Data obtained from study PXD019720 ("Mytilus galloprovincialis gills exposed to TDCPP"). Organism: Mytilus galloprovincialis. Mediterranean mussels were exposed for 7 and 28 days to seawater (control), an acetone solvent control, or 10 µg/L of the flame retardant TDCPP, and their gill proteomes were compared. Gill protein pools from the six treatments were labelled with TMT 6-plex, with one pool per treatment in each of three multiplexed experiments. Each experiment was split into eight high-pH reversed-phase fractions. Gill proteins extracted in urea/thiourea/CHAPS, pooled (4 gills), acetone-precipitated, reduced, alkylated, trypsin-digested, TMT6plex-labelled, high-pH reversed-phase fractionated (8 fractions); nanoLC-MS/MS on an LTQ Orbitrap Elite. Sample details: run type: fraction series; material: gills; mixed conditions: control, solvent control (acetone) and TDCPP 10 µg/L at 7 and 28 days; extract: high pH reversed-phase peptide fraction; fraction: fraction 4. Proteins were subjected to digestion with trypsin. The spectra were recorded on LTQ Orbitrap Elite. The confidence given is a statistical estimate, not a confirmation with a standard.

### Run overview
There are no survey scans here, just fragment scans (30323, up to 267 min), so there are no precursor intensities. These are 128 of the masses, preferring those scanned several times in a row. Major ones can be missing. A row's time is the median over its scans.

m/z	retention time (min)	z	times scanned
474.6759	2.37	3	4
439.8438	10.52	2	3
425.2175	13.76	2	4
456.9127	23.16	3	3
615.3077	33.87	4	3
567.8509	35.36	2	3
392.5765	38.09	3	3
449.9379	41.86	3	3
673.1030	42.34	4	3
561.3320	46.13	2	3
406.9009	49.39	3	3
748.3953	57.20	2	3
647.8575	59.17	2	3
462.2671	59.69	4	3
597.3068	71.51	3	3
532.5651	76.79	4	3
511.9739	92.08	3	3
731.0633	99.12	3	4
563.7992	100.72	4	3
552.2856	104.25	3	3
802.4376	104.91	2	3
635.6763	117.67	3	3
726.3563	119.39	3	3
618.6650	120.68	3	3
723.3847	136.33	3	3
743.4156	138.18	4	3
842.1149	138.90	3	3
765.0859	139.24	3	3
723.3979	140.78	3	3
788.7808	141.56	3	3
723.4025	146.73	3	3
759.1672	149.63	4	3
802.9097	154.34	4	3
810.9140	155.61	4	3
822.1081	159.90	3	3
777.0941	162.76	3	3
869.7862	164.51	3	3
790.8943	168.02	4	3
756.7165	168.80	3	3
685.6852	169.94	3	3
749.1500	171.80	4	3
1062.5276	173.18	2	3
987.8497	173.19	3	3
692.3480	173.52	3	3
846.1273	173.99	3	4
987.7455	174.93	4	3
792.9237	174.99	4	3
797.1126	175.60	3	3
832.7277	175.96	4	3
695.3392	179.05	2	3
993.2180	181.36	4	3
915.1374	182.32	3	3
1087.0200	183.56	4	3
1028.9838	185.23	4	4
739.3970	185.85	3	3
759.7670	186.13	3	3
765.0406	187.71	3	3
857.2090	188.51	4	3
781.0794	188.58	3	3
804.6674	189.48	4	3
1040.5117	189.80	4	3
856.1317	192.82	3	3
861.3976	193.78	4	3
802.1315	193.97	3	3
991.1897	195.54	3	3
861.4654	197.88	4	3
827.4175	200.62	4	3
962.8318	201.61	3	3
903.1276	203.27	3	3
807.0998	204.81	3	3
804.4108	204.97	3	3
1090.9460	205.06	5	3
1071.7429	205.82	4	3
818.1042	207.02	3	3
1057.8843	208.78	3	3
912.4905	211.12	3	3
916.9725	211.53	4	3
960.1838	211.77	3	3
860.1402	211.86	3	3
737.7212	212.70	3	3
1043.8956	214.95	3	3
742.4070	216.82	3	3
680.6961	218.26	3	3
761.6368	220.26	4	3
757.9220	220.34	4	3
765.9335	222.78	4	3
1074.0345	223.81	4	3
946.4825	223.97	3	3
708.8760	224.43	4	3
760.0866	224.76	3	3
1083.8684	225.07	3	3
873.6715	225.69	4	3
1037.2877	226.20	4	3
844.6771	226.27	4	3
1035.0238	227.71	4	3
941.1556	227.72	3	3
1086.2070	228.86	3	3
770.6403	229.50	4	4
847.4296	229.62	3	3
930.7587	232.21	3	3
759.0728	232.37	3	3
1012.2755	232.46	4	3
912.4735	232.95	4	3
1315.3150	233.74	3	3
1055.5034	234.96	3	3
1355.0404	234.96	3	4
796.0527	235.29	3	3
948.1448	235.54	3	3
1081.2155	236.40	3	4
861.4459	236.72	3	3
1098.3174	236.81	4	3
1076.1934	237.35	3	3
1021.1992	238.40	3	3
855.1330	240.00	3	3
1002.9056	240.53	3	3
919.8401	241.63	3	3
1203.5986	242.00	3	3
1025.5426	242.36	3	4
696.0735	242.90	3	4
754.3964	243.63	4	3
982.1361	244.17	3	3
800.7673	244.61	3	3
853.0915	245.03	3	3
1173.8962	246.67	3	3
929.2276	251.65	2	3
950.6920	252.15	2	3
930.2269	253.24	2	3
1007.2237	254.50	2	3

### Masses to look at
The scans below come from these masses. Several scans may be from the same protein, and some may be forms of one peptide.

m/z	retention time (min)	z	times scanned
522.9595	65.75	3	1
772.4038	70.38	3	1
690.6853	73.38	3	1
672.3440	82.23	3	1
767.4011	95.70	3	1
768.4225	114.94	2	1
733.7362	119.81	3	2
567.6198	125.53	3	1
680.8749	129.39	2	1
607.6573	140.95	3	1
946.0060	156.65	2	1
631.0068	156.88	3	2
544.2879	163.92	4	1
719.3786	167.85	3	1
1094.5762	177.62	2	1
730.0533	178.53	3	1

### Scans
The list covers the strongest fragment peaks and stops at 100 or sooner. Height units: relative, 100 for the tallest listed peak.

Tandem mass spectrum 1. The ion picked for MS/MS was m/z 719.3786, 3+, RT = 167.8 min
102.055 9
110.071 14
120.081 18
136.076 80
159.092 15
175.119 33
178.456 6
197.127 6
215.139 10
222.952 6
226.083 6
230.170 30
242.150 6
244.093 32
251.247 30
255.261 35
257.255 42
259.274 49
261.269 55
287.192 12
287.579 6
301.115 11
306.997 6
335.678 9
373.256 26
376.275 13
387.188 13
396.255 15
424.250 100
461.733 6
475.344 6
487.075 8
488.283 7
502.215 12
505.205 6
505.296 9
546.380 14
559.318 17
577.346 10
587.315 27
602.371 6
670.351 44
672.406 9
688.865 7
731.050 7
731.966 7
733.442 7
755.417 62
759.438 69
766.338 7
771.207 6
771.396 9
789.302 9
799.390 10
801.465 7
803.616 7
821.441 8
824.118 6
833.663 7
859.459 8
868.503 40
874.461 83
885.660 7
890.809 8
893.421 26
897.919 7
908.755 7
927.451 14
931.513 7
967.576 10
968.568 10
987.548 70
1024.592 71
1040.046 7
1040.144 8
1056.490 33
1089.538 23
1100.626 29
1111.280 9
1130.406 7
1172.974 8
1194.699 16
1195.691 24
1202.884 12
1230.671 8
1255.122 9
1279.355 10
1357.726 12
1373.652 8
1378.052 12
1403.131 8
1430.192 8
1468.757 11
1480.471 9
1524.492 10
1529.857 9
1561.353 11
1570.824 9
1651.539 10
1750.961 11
Proposed peptide: (+229.16)-GHYT(-18.01)EGAELIDSALDVVR
ID confidence: 0.85
Other possibilities: something else (confidence 0.15)
Assignments:
imm(E)	102.06
imm(H)	110.07
imm(Y)	136.08
y1	175.12
tag ion	230.17
b1	287.19
b4++	335.68
y3	373.26
internal IDSA	387.19
a2	396.26
b2	424.25
y4	488.28
a3	559.32
b3	587.32
b4	670.35
y6	672.41
y7	759.44
a5	771.40
b5	799.39
y8	874.46
b7	927.45
y9	987.55
b8	1056.49
y10	1100.63
y13	1357.73
y14-H2O	1468.76

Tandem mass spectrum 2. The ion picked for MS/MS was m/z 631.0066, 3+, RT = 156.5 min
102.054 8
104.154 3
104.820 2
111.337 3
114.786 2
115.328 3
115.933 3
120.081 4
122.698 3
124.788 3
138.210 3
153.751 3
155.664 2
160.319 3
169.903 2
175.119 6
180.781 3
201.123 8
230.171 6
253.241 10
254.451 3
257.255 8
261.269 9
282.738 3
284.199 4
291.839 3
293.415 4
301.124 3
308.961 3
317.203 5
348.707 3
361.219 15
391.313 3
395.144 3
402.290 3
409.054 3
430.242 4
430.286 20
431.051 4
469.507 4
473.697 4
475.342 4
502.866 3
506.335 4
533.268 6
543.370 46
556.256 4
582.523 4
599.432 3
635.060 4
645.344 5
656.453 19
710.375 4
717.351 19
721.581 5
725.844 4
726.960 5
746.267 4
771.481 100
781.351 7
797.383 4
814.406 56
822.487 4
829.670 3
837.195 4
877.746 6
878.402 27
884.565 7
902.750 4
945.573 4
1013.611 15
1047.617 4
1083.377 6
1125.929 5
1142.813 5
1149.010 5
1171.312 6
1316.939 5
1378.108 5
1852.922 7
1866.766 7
Proposed peptide: (+229.16)-SILIDLEPGTM(+15.99)DSVR
ID confidence: 0.99
Assignments:
imm(E)	102.05
y1	175.12
tag ion	230.17
b1	317.20
y3	361.22
a2	402.29
b2	430.29
b3	543.37
b4	656.45
y7-CH4SO	717.35
b5	771.48
y7	781.35
y8-CH4SO	814.41
y8	878.40
b6	884.57
b7	1013.61

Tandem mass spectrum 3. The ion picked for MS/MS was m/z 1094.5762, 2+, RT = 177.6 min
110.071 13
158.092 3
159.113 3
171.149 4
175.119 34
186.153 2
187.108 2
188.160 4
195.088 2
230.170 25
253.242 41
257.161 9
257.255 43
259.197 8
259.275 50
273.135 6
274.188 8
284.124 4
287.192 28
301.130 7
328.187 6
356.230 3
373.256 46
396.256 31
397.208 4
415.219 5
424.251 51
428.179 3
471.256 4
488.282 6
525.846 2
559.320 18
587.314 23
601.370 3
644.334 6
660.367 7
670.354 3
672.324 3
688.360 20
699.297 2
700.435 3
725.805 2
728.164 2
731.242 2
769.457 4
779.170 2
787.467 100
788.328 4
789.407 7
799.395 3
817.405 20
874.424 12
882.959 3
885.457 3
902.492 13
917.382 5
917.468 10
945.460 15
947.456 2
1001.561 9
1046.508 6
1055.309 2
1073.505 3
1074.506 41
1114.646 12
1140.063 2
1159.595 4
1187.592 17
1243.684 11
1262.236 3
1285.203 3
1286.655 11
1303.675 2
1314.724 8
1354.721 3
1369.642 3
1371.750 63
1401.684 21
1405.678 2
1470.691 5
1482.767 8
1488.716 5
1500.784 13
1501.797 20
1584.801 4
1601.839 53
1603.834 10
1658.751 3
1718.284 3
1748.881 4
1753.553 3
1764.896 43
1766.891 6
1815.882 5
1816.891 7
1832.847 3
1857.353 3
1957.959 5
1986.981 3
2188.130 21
Proposed peptide: (+229.16)-GHYTEGAELVDSVLDVVR
ID confidence: 0.99
Assignments:
imm(H)	110.07
y1-NH3	158.09
internal SV-CO	159.11
y1	175.12
internal SV	187.11
tag ion	230.17
y2-NH3	257.16
a1	259.20
internal HY-CO	273.14
y2	274.19
b1	287.19
internal HY	301.13
internal LVD	328.19
y3-NH3	356.23
y3	373.26
a2	396.26
internal LVDS	415.22
b2	424.25
y4-NH3	471.26
y4	488.28
a3	559.32
b3	587.31
y5	601.37
a4	660.37
b4-H2O	670.35
b4	688.36
y6	700.44
y7-H2O	769.46
y7	787.47
a5	789.41
b5-H2O	799.40
b5	817.41
b6	874.42
y16++	882.96
y8	902.49
a7	917.47
b7	945.46
y9	1001.56
a8	1046.51
b8	1074.51
y10	1114.65
a9	1159.60
b9	1187.59
y11	1243.68
b10	1286.66
y12	1314.72
y13-NH3	1354.72
y13	1371.75
b11	1401.68
b12-H2O	1470.69
y14-H2O	1482.77
b12	1488.72
y14	1500.78
y14 M+1	1501.80
y15-NH3	1584.80
y15	1601.84
y16	1764.90
b15	1815.88
b15 M+1	1816.89
precursor	2188.13

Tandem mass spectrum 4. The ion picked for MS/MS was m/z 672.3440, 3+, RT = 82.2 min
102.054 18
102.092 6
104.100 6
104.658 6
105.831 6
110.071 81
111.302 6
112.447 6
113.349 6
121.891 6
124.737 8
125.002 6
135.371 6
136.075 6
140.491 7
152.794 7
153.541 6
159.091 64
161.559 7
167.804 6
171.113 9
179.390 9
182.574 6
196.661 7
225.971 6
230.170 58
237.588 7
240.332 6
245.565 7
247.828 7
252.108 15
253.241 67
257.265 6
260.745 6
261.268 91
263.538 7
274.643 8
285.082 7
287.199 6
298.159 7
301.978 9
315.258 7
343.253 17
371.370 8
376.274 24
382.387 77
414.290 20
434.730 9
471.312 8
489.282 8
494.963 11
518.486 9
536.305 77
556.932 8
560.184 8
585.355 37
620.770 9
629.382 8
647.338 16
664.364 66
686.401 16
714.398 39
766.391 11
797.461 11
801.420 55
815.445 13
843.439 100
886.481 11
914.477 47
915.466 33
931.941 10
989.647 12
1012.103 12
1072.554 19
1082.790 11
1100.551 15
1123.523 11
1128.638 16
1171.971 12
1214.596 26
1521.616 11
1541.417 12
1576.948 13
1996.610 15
Proposed peptide: (+229.16)-LAGNEEAWNHQC(+57.02)K(+229.16)
ID confidence: 0.99
Assignments:
imm(E)	102.05
imm(H)	110.07
imm(W)	159.09
tag ion	230.17
internal NH	252.11
a1	315.26
b1	343.25
y1	376.27
b2	414.29
b3	471.31
y2	536.31
b4	585.36
y3-NH3	647.34
y3	664.36
a5	686.40
b5	714.40
y4	801.42
a6	815.45
b6	843.44
a7	886.48
b7	914.48
y5	915.47
a8	1072.55
b8	1100.55
b9	1214.60

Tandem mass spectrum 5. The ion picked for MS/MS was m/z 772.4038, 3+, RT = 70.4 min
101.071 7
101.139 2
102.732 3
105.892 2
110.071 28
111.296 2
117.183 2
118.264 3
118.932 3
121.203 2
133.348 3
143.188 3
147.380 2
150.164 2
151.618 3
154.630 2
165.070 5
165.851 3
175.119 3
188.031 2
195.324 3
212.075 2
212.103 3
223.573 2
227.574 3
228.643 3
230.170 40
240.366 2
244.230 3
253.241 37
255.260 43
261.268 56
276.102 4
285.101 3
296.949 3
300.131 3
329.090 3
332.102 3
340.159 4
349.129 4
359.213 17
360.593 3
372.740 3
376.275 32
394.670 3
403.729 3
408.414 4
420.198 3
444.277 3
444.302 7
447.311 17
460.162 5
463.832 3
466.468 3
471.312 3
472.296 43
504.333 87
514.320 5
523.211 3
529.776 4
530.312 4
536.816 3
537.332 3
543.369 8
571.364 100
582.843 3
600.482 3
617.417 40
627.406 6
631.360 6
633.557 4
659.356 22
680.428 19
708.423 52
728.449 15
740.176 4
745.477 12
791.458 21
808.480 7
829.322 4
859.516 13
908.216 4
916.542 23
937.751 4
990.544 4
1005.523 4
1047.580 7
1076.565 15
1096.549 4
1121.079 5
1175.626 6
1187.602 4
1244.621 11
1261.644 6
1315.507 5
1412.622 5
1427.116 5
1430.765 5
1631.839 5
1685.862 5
Proposed peptide: (+229.16)-EIVHM(+15.99)QAGQC(+57.02)GNQIGAK(+229.16)
ID confidence: 0.99
Assignments:
imm(Q)	101.07
imm(H)	110.07
tag ion	230.17
internal M(+15.99)Q	276.10
internal HM(+15.99)	285.10
internal GNQ	300.13
internal C(+57.02)GN	332.10
b1	359.21
y1	376.28
a2	444.30
y2	447.31
internal QC(+57.02)GN	460.16
b2	472.30
y3	504.33
a3	543.37
b3	571.36
y4	617.42
a4	680.43
b4	708.42
y5-NH3	728.45
y5	745.48
b5-CH4SO	791.46
y6	859.52
y7	916.54
b8-CH4SO	1047.58
y8	1076.57
y9-NH3	1187.60
y10-NH3	1244.62
y10	1261.64

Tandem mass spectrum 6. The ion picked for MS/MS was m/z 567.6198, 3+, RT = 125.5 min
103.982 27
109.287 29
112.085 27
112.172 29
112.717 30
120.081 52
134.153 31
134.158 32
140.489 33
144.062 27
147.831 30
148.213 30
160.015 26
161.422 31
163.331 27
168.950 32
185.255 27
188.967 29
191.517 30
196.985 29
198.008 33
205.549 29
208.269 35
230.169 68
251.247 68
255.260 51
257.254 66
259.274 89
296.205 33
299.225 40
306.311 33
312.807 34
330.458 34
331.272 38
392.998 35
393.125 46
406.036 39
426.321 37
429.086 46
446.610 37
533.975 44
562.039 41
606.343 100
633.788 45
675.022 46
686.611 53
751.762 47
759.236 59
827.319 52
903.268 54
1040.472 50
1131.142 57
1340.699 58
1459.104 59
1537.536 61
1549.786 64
Proposed peptide: no confident match

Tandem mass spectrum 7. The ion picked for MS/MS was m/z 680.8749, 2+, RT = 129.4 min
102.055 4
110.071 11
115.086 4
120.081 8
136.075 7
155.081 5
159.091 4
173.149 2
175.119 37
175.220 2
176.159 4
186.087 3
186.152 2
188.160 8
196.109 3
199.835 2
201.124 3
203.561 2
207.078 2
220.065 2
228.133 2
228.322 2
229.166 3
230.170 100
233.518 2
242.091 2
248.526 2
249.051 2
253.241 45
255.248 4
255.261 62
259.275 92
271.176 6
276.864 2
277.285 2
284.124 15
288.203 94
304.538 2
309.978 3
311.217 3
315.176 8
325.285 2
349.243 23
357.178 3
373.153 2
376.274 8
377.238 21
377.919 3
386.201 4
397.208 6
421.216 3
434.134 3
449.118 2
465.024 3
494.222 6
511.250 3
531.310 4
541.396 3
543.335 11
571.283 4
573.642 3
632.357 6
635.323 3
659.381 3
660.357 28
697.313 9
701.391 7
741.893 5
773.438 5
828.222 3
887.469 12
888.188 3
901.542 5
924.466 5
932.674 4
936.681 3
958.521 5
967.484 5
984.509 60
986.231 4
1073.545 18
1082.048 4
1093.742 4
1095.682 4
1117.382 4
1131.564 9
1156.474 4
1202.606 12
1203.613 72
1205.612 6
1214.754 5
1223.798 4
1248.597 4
Proposed peptide: (+229.16)-FPGQ(+0.98)LNADLR
ID confidence: 0.99
Assignments:
imm(F)	120.08
y1	175.12
tag ion	230.17
y2-NH3	271.18
internal PGQ(+0.98)	284.12
y2	288.20
a1	349.24
internal Q(+0.98)LN	357.18
b1	377.24
y3-NH3	386.20
internal PGQ(+0.98)L	397.21
internal PGQ(+0.98)LN	511.25
b3	531.31
y5-NH3	571.28
a4	632.36
b4	660.36
y6	701.39
b5	773.44
b7	958.52
y9-NH3	967.48
y9	984.51
b8	1073.55

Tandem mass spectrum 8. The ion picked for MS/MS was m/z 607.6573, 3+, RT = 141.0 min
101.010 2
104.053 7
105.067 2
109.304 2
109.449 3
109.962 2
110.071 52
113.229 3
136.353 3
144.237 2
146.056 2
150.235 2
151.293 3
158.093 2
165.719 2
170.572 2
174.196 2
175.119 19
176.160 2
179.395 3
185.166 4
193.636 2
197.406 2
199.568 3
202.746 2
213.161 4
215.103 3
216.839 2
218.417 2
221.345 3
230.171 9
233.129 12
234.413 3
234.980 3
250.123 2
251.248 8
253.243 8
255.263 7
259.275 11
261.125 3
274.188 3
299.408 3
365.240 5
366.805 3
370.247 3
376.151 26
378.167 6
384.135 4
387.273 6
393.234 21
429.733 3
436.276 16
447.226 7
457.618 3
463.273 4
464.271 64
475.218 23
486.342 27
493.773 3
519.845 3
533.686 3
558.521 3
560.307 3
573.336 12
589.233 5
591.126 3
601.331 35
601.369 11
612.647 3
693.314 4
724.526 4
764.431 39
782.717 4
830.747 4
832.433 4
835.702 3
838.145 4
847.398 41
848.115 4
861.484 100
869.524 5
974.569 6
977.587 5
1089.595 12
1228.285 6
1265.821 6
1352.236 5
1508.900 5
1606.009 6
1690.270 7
Proposed peptide: (+229.16)-YAHMDIPYDVIVR
ID confidence: 0.99
Assignments:
imm(M)	104.05
imm(H)	110.07
y1-NH3	158.09
y1	175.12
internal VI-CO	185.17
internal VI	213.16
internal DV	215.10
tag ion	230.17
internal PY-CO	233.13
internal PY	261.13
y2	274.19
a1	365.24
y3-NH3	370.25
internal PYD	376.15
internal YDV	378.17
internal HMD	384.14
y3	387.27
b1	393.23
a2	436.28
b2	464.27
internal PYDV	475.22
y4	486.34
a3	573.34
b3	601.33
y5	601.37
y6	764.43
b5	847.40
y7	861.48
y8	974.57
y9	1089.60

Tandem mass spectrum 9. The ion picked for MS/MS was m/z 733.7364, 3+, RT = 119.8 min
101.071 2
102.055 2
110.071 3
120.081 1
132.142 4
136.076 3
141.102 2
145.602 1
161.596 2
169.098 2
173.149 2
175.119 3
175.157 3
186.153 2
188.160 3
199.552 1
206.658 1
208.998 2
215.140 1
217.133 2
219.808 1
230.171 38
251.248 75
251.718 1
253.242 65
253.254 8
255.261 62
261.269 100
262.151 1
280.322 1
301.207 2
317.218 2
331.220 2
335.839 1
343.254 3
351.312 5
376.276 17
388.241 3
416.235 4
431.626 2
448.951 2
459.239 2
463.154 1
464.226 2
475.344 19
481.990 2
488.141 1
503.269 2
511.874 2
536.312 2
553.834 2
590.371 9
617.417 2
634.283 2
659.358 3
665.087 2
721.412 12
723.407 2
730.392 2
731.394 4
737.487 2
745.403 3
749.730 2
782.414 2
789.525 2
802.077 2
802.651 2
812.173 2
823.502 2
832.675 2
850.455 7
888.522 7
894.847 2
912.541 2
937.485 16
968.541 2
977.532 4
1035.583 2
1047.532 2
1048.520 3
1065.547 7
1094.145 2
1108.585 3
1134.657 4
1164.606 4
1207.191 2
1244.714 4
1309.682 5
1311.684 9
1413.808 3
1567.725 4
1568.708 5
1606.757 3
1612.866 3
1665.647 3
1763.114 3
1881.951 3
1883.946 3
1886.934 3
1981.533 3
Proposed peptide: (+229.16)-ADK(+229.16)DFVQSEMDVK(+229.16)
ID confidence: 0.99
Assignments:
imm(Q)	101.07
imm(E)	102.06
imm(F)	120.08
tag ion	230.17
b1	301.21
y1	376.28
a2	388.24
b2	416.24
y2	475.34
y3	590.37
y4	721.41
y5	850.46
b4	888.52
y6	937.49
b5	1035.58
y7-H2O	1047.53
y7-NH3	1048.52
y7	1065.55
b6	1134.66
y8	1164.61
b7-H2O	1244.71
y9	1311.68

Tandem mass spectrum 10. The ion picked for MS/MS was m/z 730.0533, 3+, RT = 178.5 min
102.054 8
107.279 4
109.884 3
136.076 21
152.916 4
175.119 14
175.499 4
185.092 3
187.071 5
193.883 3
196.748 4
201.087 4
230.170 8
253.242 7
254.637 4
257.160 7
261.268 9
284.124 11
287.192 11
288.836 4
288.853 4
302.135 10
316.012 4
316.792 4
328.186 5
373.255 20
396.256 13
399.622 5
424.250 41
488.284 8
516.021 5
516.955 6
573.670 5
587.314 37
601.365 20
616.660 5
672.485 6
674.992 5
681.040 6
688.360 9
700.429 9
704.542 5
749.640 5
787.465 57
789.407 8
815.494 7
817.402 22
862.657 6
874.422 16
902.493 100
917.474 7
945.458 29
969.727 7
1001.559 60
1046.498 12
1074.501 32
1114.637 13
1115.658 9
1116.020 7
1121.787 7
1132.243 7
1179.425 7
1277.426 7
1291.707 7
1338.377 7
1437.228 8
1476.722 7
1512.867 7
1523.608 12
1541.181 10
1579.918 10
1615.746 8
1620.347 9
Same neutral mass as scan 3, at another charge. The peaks in common include that scan's y3, y4, y5, y6, y7, y8, y9 and y10.
Proposed peptide: (+229.16)-GHYTEGAELVDSVLDVVR
ID confidence: 0.99
Assignments:
imm(E)	102.05
imm(Y)	136.08
y1	175.12
internal EG	187.07
internal AE	201.09
tag ion	230.17
y2-NH3	257.16
internal VDS-H2O	284.12
b1	287.19
internal VDS	302.14
internal LVD	328.19
y3	373.26
a2	396.26
b2	424.25
y4	488.28
b3	587.31
y5	601.37
b4	688.36
y6	700.43
y7	787.47
a5	789.41
b5	817.40
b6	874.42
y8	902.49
b7	945.46
y9	1001.56
b8	1074.50
y10	1114.64

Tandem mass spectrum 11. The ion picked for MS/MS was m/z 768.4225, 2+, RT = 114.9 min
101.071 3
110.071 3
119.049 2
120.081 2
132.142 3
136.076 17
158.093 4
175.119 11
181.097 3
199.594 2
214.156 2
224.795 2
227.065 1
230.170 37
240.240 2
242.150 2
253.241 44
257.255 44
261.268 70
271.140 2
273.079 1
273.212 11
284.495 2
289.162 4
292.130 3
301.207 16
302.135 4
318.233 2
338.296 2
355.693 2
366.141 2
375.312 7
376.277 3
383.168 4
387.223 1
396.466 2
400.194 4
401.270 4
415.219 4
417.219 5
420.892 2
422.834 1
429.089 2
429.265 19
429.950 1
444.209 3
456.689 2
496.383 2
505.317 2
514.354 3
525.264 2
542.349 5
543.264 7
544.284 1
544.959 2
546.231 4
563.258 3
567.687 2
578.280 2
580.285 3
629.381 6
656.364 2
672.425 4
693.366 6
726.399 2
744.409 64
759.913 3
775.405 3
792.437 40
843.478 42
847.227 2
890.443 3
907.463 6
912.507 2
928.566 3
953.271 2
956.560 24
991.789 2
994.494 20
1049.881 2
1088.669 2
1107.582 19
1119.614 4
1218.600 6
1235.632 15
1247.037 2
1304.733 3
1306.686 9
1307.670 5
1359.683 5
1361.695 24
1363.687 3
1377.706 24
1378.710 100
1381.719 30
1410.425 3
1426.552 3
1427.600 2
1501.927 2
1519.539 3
Proposed peptide: (+229.16)-AQISDVLYQNR
ID confidence: 0.99
Assignments:
imm(Q)	101.07
imm(Y)	136.08
y1-NH3	158.09
y1	175.12
internal QI-CO	214.16
tag ion	230.17
internal QI	242.15
a1	273.21
y2	289.16
internal YQ	292.13
b1	301.21
internal SDV	302.14
y3-NH3	400.19
a2	401.27
internal ISDV	415.22
y3	417.22
b2	429.27
internal QISD	444.21
a3	514.35
b3	542.35
y4-NH3	563.26
y4	580.29
b4	629.38
y5	693.37
b5-H2O	726.40
b5	744.41
precursor-NH3++	759.91
y6-NH3	775.41
y6	792.44
b6	843.48
y7-NH3	890.44
y7	907.46
a7	928.57
b7	956.56
y8	994.49
y9	1107.58
b8	1119.61
y10-NH3	1218.60
y10	1235.63

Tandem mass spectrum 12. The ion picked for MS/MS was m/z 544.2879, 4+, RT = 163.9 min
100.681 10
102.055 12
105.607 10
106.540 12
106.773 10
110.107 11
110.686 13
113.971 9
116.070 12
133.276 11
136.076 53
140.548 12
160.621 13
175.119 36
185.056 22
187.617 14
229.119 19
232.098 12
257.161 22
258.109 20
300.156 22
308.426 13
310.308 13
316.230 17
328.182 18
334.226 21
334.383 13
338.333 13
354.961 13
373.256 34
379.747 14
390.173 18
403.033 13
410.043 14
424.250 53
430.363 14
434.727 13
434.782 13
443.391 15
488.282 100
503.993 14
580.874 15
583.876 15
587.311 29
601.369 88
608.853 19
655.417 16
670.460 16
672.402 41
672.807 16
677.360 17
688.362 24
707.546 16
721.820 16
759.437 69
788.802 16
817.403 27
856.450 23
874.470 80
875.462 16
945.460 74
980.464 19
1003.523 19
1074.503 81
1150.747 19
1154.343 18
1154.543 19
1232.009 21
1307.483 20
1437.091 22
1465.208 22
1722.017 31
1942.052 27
Against scan 1, this peptide measures about 18.01 Da heavier. Recurring here: scan 1's b2, b3, y1, y3, y4, y6, y7 and y8. Moved by the same mass: scan 1's b4 to 688.36, b5 to 817.40, b7 to 945.46, b8 to 1074.50.
Proposed peptide: (+229.16)-GHYTEGAELIDSALDVVR
ID confidence: 0.99
Assignments:
imm(E)	102.06
imm(Y)	136.08
y1	175.12
internal ID	229.12
y2-NH3	257.16
internal EGA	258.11
internal ALD	300.16
y3	373.26
b2	424.25
y4	488.28
b3	587.31
y5	601.37
y6	672.40
b4	688.36
y7	759.44
b5	817.40
y8-H2O	856.45
y8	874.47
b7	945.46
b8	1074.50

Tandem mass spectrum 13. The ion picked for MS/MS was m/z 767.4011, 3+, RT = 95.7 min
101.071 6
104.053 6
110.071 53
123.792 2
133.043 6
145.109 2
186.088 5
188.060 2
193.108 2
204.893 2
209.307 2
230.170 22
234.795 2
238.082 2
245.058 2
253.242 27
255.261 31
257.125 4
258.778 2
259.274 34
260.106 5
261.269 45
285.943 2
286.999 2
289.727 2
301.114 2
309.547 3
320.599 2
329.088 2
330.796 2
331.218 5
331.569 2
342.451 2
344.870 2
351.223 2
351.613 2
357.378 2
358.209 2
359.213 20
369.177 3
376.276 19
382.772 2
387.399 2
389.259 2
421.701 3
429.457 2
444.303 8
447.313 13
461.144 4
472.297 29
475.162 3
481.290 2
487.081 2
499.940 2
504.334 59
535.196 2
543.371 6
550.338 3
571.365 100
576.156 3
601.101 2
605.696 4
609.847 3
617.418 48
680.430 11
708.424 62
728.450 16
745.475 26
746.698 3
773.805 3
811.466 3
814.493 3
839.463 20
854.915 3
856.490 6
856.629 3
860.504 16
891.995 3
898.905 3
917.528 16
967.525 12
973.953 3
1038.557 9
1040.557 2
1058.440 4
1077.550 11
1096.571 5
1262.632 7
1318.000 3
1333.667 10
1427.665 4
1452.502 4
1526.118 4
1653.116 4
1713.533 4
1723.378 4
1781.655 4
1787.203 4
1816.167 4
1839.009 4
Compared with scan 5, the neutral mass is about 15.01 Da lighter. Recurring here: scan 5's b2, b3, b4, y1, y2, y3, y4 and y5.
Proposed peptide: (+229.16)-EIVHMQAGQC(+57.02)GN(+0.98)QIGAK(+229.16)
ID confidence: 0.99
Assignments:
imm(Q)	101.07
imm(M)	104.05
imm(H)	110.07
imm(C(cam))	133.04
internal GQ	186.09
tag ion	230.17
internal QAG	257.13
internal MQ	260.11
internal GN(+0.98)Q	301.11
a1	331.22
b1	359.21
y1	376.28
a2	444.30
y2	447.31
internal QC(+57.02)GN(+0.98)	461.14
b2	472.30
y3	504.33
a3	543.37
b3	571.37
y4	617.42
a4	680.43
b4	708.42
y5-NH3	728.45
y5	745.48
a5	811.47
b5	839.46
y6	860.50
y7	917.53
b6	967.53
b7	1038.56
y8	1077.55
y10	1262.63
y11	1333.67

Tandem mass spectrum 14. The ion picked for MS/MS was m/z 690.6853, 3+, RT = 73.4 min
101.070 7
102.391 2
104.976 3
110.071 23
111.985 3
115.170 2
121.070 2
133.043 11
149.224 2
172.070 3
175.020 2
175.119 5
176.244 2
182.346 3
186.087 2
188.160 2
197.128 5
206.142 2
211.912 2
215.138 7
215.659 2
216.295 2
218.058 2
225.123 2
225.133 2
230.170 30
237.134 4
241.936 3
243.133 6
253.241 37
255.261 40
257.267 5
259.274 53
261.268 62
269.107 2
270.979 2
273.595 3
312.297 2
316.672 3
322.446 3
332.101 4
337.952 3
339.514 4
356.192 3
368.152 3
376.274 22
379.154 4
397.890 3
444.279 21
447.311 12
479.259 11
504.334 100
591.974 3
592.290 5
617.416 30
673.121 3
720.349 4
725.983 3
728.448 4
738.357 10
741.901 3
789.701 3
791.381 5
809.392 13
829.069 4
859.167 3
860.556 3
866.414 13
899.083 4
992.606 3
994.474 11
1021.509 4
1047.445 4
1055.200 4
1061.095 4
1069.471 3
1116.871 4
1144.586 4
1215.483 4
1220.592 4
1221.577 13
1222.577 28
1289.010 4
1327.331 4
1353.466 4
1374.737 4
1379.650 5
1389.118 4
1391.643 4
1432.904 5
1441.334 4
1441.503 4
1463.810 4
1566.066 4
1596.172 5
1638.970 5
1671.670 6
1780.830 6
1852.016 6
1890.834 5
Against scan 13, this peptide measures about 230.15 Da lighter. Shared peaks include that scan's y1, y2, y3 and y4.
Proposed peptide: EIVHMQAGQC(+57.02)GNQIGAK(+229.16)
ID confidence: 0.99
Assignments:
imm(Q)	101.07
imm(H)	110.07
imm(C(cam))	133.04
a2	215.14
b2-H2O	225.12
tag ion	230.17
b2	243.13
internal C(+57.02)GN	332.10
internal NQI	356.19
y1	376.27
y2	447.31
b4	479.26
y3	504.33
b5-H2O	592.29
y4	617.42
b6-H2O	720.35
y5-NH3	728.45
b6	738.36
b7-H2O	791.38
b7	809.39
b8	866.41
b9	994.47

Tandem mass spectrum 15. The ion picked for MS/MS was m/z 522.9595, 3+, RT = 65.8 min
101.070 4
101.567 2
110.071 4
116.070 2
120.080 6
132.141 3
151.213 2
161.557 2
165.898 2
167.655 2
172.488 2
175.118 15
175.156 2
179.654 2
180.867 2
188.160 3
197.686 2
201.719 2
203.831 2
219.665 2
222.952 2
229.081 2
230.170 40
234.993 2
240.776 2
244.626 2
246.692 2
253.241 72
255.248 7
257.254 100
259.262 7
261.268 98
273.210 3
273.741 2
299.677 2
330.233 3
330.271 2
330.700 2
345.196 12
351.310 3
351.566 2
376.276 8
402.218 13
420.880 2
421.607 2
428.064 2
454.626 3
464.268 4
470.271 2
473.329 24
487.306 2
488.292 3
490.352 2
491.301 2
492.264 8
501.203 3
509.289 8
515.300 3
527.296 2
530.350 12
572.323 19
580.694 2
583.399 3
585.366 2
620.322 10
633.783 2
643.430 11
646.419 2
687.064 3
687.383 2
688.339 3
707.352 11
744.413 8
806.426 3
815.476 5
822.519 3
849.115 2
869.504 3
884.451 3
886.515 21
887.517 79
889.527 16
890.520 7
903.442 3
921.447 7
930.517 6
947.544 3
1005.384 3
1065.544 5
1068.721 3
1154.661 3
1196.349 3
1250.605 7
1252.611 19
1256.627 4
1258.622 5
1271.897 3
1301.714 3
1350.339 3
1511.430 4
Proposed peptide: (+229.16)-DFQSVDNK(+229.16)R
ID confidence: 0.90
Assignments:
imm(Q)	101.07
imm(F)	120.08
y1	175.12
tag ion	230.17
b1	345.20
a2	464.27
b2	492.26
b3	620.32
y3	646.42
b4	707.35
y4-NH3	744.41
b5	806.43
b6-H2O	903.44
b6	921.45
y6-NH3	930.52
y6	947.54

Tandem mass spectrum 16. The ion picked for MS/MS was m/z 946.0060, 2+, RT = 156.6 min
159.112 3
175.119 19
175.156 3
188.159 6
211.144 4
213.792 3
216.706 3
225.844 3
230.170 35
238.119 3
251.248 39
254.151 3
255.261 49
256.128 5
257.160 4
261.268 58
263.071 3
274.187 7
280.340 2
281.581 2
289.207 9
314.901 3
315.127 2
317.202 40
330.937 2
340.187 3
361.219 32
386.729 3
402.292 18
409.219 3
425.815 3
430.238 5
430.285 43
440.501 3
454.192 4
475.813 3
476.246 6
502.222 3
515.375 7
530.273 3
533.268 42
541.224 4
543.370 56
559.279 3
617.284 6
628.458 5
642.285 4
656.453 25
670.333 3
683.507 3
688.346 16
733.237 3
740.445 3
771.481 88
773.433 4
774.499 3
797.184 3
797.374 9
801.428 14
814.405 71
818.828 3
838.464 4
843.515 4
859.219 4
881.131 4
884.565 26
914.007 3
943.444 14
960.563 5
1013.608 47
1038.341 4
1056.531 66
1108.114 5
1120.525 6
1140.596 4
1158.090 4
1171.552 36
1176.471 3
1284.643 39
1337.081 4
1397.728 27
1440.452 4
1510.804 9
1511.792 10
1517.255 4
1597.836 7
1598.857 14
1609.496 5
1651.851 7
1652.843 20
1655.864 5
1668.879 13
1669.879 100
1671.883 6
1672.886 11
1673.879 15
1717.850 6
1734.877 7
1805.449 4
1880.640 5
Same neutral mass as scan 2, in a different charge state and at about the same time. Shared peaks include scan 2's b2, b3, b4, b5, b6, b7, y1 and y3.
Proposed peptide: (+229.16)-SILIDLEPGTM(+15.99)DSVR
ID confidence: 0.98
Assignments:
y1	175.12
tag ion	230.17
internal PGT-H2O	238.12
internal PGT	256.13
y2-NH3	257.16
y2	274.19
a1	289.21
b1	317.20
internal LEP	340.19
y3	361.22
a2	402.29
b2	430.29
y4	476.25
a3	515.38
b3	543.37
y5-CH4SO	559.28
a4	628.46
b4	656.45
b5	771.48
y8-CH4SO	814.41
b6	884.57
precursor-CH4SO++	914.01
y9-CH4SO	943.44
b7	1013.61
y10-CH4SO	1056.53
y10	1120.53
y11-CH4SO	1171.55
y12-CH4SO	1284.64
y13-CH4SO	1397.73
y14-CH4SO	1510.80
Apparently also in the isolation window: (+229.16)-GNEASLPLELC(+57.02)SNFDADEIK(+229.16)R, 3+, precursor 946.16. Ions: b3 530.27, b5 688.35, y4 774.50, b6 801.43, y6 960.56

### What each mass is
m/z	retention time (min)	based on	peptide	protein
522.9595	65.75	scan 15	(+229.16)-DFQSVDNK(+229.16)R	DUF5580 domain-containing protein (A0A8B6D7Z3)
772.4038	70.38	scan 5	(+229.16)-EIVHM(+15.99)QAGQC(+57.02)GNQIGAK(+229.16)	a variant or close relative of Tubulin beta chain (A0A8B6EYF6)
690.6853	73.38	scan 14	EIVHMQAGQC(+57.02)GNQIGAK(+229.16)	a variant or close relative of Tubulin beta chain (A0A8B6EYF6)
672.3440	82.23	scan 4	(+229.16)-LAGNEEAWNHQC(+57.02)K(+229.16)	DUF4795 domain-containing protein (A0A8B6G5Q9)
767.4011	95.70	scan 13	(+229.16)-EIVHMQAGQC(+57.02)GN(+0.98)QIGAK(+229.16)	a variant or close relative of Tubulin beta chain (A0A8B6EYF6)
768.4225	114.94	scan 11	(+229.16)-AQISDVLYQNR	DUF5580 domain-containing protein (A0A8B6D7Z3)
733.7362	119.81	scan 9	(+229.16)-ADK(+229.16)DFVQSEMDVK(+229.16)	DUF4795 domain-containing protein (A0A8B6G5Q9)
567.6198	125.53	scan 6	unassigned	-
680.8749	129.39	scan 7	(+229.16)-FPGQ(+0.98)LNADLR	Tubulin beta chain (A0A8B6EYF6)
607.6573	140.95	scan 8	(+229.16)-YAHMDIPYDVIVR	DUF5580 domain-containing protein (A0A8B6D7Z3)
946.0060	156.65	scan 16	(+229.16)-SILIDLEPGTM(+15.99)DSVR	a variant or close relative of Tubulin beta chain (A0A8B6EYF6)
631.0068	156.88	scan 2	(+229.16)-SILIDLEPGTM(+15.99)DSVR	a variant or close relative of Tubulin beta chain (A0A8B6EYF6)
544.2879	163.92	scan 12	(+229.16)-GHYTEGAELIDSALDVVR	a variant or close relative of Tubulin beta chain (A0A8B6EYF6)
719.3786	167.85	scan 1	(+229.16)-GHYT(-18.01)EGAELIDSALDVVR	a variant or close relative of Tubulin beta chain (A0A8B6EYF6)
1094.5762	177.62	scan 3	(+229.16)-GHYTEGAELVDSVLDVVR	Tubulin beta chain (A0A8B6EYF6)
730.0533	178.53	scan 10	(+229.16)-GHYTEGAELVDSVLDVVR	Tubulin beta chain (A0A8B6EYF6)

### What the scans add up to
- Scans 1, 2, 3, 5, 7, 10, 12, 13, 14 and 16: 5 peptides of Tubulin beta chain (MGAL_10B065237, A0A8B6EYF6) or of its close relatives.
- Scans 4 and 9: 2 peptides of DUF4795 domain-containing protein (MGAL_10B048926, A0A8B6G5Q9). These scans cover residues 460-472 and 505-517 of its 845 residues.
- Scans 8, 11 and 15: 3 peptides of DUF5580 domain-containing protein (MGAL_10B053419, A0A8B6D7Z3). These scans cover residues 446-454, 460-470 and 682-694 of its 724 residues.